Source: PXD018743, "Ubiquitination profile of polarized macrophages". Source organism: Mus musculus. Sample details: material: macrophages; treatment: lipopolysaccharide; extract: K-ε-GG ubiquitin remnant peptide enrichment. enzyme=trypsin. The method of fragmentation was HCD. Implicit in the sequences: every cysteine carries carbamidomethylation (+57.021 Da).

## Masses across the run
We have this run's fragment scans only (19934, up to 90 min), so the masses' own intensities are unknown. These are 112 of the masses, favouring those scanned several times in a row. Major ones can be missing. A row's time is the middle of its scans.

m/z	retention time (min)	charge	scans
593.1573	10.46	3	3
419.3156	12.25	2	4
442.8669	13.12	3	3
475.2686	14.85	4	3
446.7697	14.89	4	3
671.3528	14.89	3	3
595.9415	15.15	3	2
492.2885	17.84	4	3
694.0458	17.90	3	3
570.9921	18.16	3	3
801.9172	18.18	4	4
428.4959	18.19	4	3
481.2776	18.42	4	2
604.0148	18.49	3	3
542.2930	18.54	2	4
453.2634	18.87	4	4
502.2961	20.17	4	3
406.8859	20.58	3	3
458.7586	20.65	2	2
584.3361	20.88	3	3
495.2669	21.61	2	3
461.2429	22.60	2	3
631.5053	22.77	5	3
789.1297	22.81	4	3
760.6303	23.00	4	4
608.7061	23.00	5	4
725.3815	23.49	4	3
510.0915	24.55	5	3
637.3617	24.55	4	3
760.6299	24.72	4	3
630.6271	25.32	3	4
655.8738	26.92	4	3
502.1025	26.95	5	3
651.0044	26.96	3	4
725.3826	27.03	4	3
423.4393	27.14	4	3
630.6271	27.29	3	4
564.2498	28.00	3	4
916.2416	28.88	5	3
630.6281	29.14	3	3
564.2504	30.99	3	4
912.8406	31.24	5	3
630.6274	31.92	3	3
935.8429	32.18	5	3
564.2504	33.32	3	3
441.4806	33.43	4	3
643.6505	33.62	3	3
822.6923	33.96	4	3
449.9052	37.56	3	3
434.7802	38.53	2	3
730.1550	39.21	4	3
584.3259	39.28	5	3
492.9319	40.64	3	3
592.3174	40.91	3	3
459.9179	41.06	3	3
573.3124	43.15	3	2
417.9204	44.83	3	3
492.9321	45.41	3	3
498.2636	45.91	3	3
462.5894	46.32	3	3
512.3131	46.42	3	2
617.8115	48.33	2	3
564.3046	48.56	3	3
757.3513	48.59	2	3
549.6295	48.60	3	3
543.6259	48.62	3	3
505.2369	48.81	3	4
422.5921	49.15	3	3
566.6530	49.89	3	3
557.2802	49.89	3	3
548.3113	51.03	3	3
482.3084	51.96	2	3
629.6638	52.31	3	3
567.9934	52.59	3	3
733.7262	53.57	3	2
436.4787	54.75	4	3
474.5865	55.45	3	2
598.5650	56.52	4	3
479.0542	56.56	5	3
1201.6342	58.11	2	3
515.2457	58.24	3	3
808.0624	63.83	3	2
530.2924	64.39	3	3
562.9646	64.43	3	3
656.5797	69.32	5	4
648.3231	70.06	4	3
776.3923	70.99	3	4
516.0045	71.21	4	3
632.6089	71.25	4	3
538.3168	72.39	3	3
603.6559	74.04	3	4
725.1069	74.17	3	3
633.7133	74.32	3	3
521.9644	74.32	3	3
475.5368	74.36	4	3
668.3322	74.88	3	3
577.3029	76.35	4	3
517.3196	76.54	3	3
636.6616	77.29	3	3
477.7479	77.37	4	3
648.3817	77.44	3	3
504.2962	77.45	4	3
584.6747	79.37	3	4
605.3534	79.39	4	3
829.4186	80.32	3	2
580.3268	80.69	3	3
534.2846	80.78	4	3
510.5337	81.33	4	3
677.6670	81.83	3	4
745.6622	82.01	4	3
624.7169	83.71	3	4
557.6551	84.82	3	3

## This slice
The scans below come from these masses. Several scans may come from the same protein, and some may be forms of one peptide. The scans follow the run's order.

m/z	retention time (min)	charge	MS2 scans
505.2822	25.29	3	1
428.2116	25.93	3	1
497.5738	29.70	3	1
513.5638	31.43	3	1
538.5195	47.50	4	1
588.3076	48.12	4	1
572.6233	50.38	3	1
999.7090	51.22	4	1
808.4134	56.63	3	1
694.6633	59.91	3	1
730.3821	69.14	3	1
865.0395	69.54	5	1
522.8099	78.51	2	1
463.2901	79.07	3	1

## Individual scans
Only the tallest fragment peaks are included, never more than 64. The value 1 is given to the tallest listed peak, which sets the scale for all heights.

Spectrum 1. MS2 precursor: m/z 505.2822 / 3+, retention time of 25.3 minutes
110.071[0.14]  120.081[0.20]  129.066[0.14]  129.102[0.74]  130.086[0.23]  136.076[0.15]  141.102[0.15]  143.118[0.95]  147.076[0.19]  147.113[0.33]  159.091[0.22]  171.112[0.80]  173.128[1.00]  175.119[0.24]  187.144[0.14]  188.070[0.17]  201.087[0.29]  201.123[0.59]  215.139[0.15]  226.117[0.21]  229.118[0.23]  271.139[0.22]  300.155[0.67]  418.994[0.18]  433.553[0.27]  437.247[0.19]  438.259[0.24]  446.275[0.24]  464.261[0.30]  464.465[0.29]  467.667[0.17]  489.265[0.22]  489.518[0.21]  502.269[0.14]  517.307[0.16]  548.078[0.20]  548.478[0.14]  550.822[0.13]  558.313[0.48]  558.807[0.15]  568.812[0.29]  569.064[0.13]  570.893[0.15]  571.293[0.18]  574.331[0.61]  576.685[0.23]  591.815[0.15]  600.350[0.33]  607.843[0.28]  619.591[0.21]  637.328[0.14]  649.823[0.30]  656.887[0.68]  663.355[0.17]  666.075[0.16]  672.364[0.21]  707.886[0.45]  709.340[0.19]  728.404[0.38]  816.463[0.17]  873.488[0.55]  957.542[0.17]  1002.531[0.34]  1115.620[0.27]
Best hit: VAEVLEGK[+114.0429]GAGK[+114.0429]K
Probability correct: 0.30
Protein: Alanyl-tRNA editing protein Aarsd1 (Aarsd1, Q3THG9), if the peptide is right
Peak identities:
129.102	y_1-H2O
130.086	y_1-NH3
143.118	a_2
147.113	y_1
171.112	b_2
300.155	b_3
437.247	y_7²⁺
446.275	y_3
517.307	y_4
558.313	y_9²⁺
574.331	y_5
607.843	y_10²⁺
663.355	y_11-H2O²⁺
672.364	y_11²⁺
707.886	y_12²⁺
816.463	y_6
873.488	y_7
1002.531	y_8
1115.620	y_9

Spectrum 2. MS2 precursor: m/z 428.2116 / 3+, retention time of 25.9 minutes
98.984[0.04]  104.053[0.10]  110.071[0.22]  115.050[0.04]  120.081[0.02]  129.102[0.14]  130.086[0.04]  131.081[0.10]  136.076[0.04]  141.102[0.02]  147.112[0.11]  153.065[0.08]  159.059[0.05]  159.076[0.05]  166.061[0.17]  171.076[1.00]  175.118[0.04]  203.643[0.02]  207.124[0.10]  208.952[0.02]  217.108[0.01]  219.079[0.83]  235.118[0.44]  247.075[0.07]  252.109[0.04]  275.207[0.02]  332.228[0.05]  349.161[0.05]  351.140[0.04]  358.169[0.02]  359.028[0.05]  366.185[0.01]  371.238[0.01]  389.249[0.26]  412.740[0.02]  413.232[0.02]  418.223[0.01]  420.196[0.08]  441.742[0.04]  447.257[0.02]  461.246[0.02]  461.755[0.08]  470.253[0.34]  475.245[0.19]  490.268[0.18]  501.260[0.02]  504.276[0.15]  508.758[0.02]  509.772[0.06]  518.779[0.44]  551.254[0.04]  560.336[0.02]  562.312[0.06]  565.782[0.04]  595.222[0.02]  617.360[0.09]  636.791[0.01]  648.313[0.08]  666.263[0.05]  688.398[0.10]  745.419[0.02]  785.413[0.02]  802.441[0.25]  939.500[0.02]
Best hit: DMPHNALDK[+114.0429]K
Probability correct: 0.99
Protein: Protein-tyrosine kinase 2-beta (Ptk2b, Q9QVP9)
Peak identities:
104.053	immonium M
110.071	immonium H
129.102	y_1-H2O
130.086	y_1-NH3
147.112	y_1
207.124	internal PH-CO
219.079	a_2
235.118	internal PH
247.075	b_2
252.109	internal HN
349.161	internal PHN
358.169	internal DK[+114.0429]
371.238	y_2-H2O
389.249	y_2
420.196	internal PHNA
461.246	y_7-H2O²⁺
470.253	y_7²⁺
504.276	y_3
509.772	y_8-H2O²⁺
518.779	y_8²⁺
595.222	b_5
617.360	y_4
666.263	b_6
688.398	y_5
785.413	y_6-NH3
802.441	y_6
939.500	y_7

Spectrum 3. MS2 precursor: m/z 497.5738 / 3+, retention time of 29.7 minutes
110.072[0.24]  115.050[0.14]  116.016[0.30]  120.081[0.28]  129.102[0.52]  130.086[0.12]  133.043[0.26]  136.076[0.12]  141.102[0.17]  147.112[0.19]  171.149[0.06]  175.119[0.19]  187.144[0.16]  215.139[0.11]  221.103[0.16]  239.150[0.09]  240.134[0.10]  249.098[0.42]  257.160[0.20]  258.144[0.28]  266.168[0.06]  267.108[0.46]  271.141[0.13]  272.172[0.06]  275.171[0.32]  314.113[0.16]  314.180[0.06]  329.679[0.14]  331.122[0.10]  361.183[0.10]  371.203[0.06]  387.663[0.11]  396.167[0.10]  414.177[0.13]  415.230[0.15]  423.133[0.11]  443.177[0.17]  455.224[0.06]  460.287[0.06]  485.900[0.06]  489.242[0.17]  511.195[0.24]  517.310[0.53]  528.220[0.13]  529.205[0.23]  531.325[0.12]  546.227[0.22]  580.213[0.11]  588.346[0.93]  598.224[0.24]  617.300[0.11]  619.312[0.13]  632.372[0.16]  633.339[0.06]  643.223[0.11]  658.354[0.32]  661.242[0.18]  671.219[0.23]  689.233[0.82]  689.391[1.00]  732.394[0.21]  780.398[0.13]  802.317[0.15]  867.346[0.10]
Best hit: EHFDCLTAK[+114.0429]QK
Probability correct: 0.99
Protein: Intermembrane lipid transfer protein VPS13B (Vps13b, Q80TY5)
Peak identities:
110.072	immonium H
120.081	immonium F
129.102	y_1-H2O
130.086	y_1-NH3
133.043	immonium C(cam)
147.112	y_1
187.144	internal LT-CO
215.139	internal LT
249.098	b_2-H2O
257.160	y_2-H2O
258.144	y_2-NH3
267.108	b_2
275.171	y_2
314.180	internal AK[+114.0429]
371.203	internal K[+114.0429]Q
396.167	b_3-H2O
414.177	b_3
415.230	internal TAK[+114.0429]
423.133	internal FDC
443.177	b_7-H2O²⁺
511.195	b_4-H2O
517.310	y_3
529.205	b_4
588.346	y_4
661.242	a_5
671.219	b_5-H2O
689.233	b_5
689.391	y_5
802.317	b_6

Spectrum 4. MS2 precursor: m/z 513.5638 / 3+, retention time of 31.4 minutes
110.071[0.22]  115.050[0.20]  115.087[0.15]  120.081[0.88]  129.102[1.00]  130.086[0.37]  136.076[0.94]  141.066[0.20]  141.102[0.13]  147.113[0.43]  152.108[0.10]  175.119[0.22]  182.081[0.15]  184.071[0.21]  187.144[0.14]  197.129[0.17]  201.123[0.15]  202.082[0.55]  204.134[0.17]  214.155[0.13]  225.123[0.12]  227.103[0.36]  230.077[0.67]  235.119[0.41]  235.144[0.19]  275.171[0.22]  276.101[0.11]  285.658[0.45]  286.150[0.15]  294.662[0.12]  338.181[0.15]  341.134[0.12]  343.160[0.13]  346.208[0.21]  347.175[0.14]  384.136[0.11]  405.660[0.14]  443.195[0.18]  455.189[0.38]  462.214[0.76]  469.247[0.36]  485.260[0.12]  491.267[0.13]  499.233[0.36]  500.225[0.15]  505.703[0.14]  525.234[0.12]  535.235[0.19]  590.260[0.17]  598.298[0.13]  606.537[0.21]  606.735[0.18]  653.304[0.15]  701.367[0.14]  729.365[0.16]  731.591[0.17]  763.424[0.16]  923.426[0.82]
Best hit: not identified

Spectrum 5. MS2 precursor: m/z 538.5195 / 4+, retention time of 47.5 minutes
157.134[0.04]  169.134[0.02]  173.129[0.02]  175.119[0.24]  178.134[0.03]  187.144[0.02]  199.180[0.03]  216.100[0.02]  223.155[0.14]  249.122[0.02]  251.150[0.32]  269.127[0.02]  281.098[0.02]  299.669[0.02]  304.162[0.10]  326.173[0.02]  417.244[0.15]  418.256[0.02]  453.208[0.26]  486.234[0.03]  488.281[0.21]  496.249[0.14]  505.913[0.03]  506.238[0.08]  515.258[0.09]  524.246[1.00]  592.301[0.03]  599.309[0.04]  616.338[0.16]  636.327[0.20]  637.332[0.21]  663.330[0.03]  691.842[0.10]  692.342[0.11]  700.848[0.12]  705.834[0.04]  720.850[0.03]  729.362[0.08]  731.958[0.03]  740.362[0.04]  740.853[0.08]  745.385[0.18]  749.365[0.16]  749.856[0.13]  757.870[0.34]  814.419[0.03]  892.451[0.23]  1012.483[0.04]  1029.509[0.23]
Best hit: HLSDAINEK[+114.0429]HFEQAIER
Probability correct: 0.99
Protein: Mitochondrial inner membrane m-AAA protease component AFG3L2 (Afg3l2, Q8JZQ2)
Peak identities:
175.119	y_1
223.155	a_2
251.150	b_2
299.669	y_5-H2O²⁺
304.162	y_2
417.244	y_3
453.208	b_4
488.281	y_4
496.249	a_5
506.238	b_5-H2O
515.258	y_8²⁺
524.246	b_5
599.309	y_5-NH3
616.338	y_5
636.327	y_9²⁺
637.332	b_6
691.842	y_10-H2O²⁺
692.342	y_10-NH3²⁺
700.848	y_10²⁺
745.385	y_6
757.870	y_11²⁺
814.419	y_12²⁺
892.451	y_7
1012.483	y_8-NH3
1029.509	y_8

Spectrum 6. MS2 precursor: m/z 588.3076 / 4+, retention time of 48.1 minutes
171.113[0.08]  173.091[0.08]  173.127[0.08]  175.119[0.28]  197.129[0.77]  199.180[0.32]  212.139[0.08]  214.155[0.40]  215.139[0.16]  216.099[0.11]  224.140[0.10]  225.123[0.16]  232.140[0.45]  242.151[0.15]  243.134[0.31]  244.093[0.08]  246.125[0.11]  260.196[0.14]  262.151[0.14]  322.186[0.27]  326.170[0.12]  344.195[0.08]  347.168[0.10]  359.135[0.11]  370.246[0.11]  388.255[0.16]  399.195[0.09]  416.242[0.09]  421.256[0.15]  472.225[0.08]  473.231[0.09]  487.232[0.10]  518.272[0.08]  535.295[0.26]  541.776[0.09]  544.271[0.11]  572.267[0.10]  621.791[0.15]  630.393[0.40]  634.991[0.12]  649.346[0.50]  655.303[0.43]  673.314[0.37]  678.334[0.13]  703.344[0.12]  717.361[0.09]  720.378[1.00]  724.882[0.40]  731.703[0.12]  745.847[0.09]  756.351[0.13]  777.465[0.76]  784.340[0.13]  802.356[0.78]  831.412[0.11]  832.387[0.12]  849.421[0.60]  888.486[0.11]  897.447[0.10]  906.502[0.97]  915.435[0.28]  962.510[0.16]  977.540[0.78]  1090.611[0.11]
Best hit: QLTSQDTKPTCLAEFK[+114.0429]QIK
Probability correct: 0.99
Protein: Protein-tyrosine kinase 2-beta (Ptk2b, Q9QVP9)
Peak identities:
214.155	a_2
224.140	b_2-H2O
225.123	b_2-NH3
242.151	b_2
260.196	y_2
326.170	b_3-NH3
359.135	internal PTC
370.246	y_3-H2O
388.255	y_3
472.225	internal PTCL
473.231	internal QDTK
487.232	internal KPTC
518.272	internal FK[+114.0429]Q
541.776	b_10-H2O²⁺
621.791	b_11-H2O²⁺
630.393	y_4
655.303	b_6-H2O
673.314	b_6
678.334	b_12-H2O²⁺
724.882	y_11²⁺
756.351	b_7-H2O
777.465	y_5
888.486	y_6-H2O
906.502	y_6
977.540	y_7

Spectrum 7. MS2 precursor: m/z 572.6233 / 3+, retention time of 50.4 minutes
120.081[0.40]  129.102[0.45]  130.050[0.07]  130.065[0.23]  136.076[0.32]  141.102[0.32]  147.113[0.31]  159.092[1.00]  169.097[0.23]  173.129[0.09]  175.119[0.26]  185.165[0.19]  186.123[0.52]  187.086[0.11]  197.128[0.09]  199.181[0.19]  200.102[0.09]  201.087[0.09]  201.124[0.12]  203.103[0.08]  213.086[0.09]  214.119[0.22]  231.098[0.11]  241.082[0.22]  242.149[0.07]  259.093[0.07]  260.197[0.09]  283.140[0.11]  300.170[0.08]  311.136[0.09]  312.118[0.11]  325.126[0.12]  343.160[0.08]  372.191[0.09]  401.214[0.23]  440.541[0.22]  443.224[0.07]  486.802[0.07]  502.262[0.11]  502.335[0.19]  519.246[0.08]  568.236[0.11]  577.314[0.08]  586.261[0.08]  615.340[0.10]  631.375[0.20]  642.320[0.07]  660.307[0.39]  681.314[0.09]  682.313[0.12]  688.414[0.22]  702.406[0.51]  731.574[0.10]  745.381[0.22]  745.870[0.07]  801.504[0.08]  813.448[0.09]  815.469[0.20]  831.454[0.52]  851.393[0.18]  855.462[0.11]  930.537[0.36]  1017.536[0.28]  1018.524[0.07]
Best hit: EEAQQLWEAEK[+114.0429]IK
Probability correct: 0.99
Protein: Protein-tyrosine kinase 2-beta (Ptk2b, Q9QVP9)
Peak identities:
129.102	y_1-H2O
147.113	y_1
159.092	immonium W
231.098	a_2
241.082	b_2-H2O
259.093	b_2
260.197	y_2
312.118	b_3-H2O
443.224	internal AEK[+114.0429]
502.335	y_3
568.236	b_5-H2O
631.375	y_4
681.314	b_6-H2O
682.313	b_6-NH3
702.406	y_5
813.448	y_6-H2O
831.454	y_6
1017.536	y_7

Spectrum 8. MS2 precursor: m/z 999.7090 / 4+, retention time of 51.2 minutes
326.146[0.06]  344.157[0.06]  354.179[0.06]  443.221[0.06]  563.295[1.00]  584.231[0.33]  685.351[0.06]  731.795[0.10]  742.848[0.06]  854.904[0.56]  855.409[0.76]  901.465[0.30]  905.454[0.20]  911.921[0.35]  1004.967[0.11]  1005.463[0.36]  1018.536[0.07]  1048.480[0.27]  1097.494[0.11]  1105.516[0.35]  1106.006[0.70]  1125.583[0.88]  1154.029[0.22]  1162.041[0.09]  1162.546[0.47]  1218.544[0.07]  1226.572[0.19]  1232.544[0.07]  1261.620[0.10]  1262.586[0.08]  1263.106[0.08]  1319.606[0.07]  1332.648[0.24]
Best hit: ANASVK[+114.0429]NTQSEDNAELNSWNPQNEDPPRELCTPR
Probability correct: 0.90
Protein: Leukocyte immunoglobulin-like receptor subfamily B member 4B (Lilrb4b, Q61450)
Peak identities:
326.146	b_4-H2O
344.157	b_4
443.221	b_5
563.295	y_9²⁺
584.231	internal PQNED
685.351	b_6
854.904	y_14²⁺
855.409	y_14²⁺ iso1
911.921	y_15²⁺
1004.967	y_16²⁺
1048.480	y_17²⁺
1105.516	y_18²⁺
1125.583	y_9
1162.041	y_19²⁺
1226.572	y_20²⁺

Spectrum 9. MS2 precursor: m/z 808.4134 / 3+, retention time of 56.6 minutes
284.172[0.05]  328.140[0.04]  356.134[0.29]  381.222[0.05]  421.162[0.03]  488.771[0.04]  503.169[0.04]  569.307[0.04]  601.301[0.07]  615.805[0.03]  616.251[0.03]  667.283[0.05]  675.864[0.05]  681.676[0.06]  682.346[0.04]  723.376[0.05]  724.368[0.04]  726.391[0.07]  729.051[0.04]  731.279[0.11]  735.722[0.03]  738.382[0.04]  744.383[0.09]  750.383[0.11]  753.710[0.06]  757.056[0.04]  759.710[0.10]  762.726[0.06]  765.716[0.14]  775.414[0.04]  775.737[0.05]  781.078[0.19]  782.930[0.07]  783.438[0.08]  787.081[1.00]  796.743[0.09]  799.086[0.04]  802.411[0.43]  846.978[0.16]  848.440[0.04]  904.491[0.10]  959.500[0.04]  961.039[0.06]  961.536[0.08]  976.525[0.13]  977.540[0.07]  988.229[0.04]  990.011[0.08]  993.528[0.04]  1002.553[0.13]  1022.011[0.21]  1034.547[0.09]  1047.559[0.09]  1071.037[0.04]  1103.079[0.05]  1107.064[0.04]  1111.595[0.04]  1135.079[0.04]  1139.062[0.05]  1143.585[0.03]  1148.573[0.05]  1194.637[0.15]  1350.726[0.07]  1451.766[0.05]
Best hit: no confident match

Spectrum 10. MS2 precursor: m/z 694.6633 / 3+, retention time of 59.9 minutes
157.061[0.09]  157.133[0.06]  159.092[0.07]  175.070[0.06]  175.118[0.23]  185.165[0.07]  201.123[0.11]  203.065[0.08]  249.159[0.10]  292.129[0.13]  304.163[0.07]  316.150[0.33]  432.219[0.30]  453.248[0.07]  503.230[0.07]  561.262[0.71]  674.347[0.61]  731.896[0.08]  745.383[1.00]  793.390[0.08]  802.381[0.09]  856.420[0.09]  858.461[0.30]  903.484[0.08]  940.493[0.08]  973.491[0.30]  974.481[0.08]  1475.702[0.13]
Best hit: SDIYQMEK[+114.0429]DIAIEQER
Probability correct: 0.99
Protein: Protein-tyrosine kinase 2-beta (Ptk2b, Q9QVP9)
Peak identities:
175.070	a_2
175.118	y_1
203.065	b_2
292.129	internal YQ
304.163	y_2
316.150	b_3
432.219	y_3
503.230	internal MEK[+114.0429]
561.262	y_4
674.347	y_5
745.383	y_6
793.390	y_12-H2O²⁺
802.381	y_12²⁺
858.461	y_7
973.491	y_8
1475.702	y_11

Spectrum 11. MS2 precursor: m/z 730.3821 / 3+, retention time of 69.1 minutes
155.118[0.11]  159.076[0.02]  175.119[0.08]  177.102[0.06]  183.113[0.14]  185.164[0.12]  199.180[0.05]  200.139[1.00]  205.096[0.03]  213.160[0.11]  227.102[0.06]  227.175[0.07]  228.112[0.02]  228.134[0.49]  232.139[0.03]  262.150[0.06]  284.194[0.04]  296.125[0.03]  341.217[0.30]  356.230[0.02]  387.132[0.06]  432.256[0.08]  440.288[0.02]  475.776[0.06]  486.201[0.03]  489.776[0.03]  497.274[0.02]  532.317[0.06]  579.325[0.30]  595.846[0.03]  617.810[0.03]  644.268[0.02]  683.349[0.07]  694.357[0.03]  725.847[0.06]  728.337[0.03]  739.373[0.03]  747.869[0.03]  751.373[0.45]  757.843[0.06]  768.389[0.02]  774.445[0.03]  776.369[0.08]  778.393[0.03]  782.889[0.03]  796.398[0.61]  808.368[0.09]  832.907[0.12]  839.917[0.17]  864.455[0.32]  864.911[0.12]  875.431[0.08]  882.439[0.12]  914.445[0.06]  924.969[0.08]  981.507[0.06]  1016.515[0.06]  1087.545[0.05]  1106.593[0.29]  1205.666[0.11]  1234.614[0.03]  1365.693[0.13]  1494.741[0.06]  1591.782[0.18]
Best hit: NILVASPECVK[+114.0429]LGDFGLSR
Probability correct: 0.99
Protein: Protein-tyrosine kinase 2-beta (Ptk2b, Q9QVP9)
Peak identities:
159.076	internal AS
175.119	y_1
177.102	internal FG-CO
185.164	internal LV-CO
199.180	internal IL-CO
200.139	a_2
205.096	internal FG
213.160	internal LV
227.102	internal PE
227.175	internal IL
228.134	b_2
262.150	y_2
284.194	internal LVA
341.217	b_3
356.230	internal K[+114.0429]L
387.132	internal PEC
432.256	y_4
440.288	b_4
486.201	internal PECV
579.325	y_5
683.349	y_11²⁺
694.357	y_6
728.337	internal PECVK[+114.0429]
747.869	y_12²⁺
751.373	y_7
796.398	y_13²⁺
839.917	y_14²⁺
864.455	y_8
875.431	y_15²⁺
924.969	y_16²⁺
981.507	y_17²⁺
1106.593	y_9
1205.666	y_10
1365.693	y_11
1494.741	y_12
1591.782	y_13

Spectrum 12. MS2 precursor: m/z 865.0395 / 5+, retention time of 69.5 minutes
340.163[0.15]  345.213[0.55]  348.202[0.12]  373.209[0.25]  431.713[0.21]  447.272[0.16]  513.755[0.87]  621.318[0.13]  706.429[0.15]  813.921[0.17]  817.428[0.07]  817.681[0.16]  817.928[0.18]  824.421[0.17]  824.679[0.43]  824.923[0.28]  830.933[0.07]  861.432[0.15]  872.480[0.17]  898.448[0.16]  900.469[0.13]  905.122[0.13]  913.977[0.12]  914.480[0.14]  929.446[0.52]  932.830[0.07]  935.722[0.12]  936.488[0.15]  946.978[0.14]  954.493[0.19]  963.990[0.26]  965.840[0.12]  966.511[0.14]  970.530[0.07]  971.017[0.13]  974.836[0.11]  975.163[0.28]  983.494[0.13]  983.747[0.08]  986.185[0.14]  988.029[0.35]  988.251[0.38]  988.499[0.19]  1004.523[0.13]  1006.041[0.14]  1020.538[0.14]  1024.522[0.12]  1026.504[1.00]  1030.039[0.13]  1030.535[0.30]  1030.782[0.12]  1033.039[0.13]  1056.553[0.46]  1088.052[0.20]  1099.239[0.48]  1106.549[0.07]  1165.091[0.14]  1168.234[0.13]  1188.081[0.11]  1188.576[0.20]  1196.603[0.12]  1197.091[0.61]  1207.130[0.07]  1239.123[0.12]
Best hit: unassigned

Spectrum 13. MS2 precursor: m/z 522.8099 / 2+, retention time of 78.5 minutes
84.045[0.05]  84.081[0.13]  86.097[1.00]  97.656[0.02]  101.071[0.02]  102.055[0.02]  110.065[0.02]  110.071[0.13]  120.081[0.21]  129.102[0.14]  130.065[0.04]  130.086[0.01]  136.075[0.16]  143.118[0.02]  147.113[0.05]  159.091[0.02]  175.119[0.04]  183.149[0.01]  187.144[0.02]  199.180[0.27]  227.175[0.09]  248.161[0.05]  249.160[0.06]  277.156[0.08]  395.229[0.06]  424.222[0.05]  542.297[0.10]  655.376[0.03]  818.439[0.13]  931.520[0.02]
Best hit: LLYIFFTK
Probability correct: 0.99
Protein: Tribbles homolog 3 (Trib3, Q8K4K2)
Peak identities:
84.081	immonium K-NH3
86.097	immonium L/I
120.081	immonium F
129.102	y_1-H2O
130.086	y_1-NH3
136.075	immonium Y
147.113	y_1
199.180	a_2
227.175	b_2
248.161	y_2
249.160	internal LY-CO
277.156	internal LY
395.229	y_3
424.222	internal YIF
542.297	y_4
655.376	y_5
818.439	y_6
931.520	y_7

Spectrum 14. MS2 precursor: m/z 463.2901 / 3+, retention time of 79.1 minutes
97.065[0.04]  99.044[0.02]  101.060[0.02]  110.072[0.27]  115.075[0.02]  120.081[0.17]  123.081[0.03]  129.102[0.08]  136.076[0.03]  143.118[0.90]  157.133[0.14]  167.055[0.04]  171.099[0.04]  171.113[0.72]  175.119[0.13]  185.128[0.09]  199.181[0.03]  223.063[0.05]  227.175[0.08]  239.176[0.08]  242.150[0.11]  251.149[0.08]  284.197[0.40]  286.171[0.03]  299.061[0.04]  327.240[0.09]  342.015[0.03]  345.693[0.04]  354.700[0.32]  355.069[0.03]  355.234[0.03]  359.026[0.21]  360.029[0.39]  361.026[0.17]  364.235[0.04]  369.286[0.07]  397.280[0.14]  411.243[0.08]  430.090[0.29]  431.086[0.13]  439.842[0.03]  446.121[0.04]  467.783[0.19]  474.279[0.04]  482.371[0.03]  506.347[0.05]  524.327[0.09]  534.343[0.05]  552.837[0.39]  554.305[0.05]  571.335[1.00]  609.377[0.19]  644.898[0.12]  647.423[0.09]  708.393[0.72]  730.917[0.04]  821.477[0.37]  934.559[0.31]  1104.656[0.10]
Best hit: VALGILLHPWLR
Probability correct: 0.99
Protein: Tribbles homolog 3 (Trib3, Q8K4K2)
Peak identities:
110.072	immonium H
143.118	a_2
157.133	internal AL-CO
171.113	b_2
175.119	y_1
185.128	internal AL
199.181	internal IL-CO
227.175	internal IL
242.150	internal ALG
251.149	internal LH
284.197	b_3
286.171	y_4²⁺
354.700	y_5²⁺
355.234	internal ALGI
364.235	internal LLH
397.280	internal LGIL
411.243	y_6²⁺
467.783	y_7²⁺
474.279	y_3
524.327	y_8²⁺
552.837	y_9²⁺
554.305	y_4-NH3
571.335	y_4
609.377	y_10²⁺
644.898	y_11²⁺
708.393	y_5
821.477	y_6
934.559	y_7
1104.656	y_9

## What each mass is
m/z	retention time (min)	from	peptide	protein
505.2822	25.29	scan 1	VAEVLEGK[+114.0429]GAGK[+114.0429]K (only a guess)	Aarsd1, if the peptide is right
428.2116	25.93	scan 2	DMPHNALDK[+114.0429]K	Ptk2b
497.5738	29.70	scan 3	EHFDCLTAK[+114.0429]QK	Vps13b
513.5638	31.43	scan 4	not assigned	-
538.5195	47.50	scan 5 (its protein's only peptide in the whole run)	HLSDAINEK[+114.0429]HFEQAIER	Afg3l2 (rests on one peptide)
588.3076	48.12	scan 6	QLTSQDTKPTCLAEFK[+114.0429]QIK	Ptk2b
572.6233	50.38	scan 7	EEAQQLWEAEK[+114.0429]IK	Ptk2b
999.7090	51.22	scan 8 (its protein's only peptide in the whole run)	ANASVK[+114.0429]NTQSEDNAELNSWNPQNEDPPRELCTPR	Lilrb4b (rests on one peptide)
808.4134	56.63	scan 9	not assigned	-
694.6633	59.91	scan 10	SDIYQMEK[+114.0429]DIAIEQER	Ptk2b
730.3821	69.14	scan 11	NILVASPECVK[+114.0429]LGDFGLSR	Ptk2b
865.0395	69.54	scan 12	not assigned	-
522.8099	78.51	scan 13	LLYIFFTK	Trib3
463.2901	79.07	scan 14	VALGILLHPWLR	Trib3

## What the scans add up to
- Scans 2, 6, 7, 10 and 11: 5 peptides of Protein-tyrosine kinase 2-beta (Ptk2b, Q9QVP9). These scans cover residues 189-198, 288-306, 554-572, 680-695 and 791-803 of its 1009 residues.
- Scans 13 and 14: 2 peptides of Tribbles homolog 3 (Trib3, Q8K4K2). These scans cover residues 132-139 and 305-316 of its 354 residues.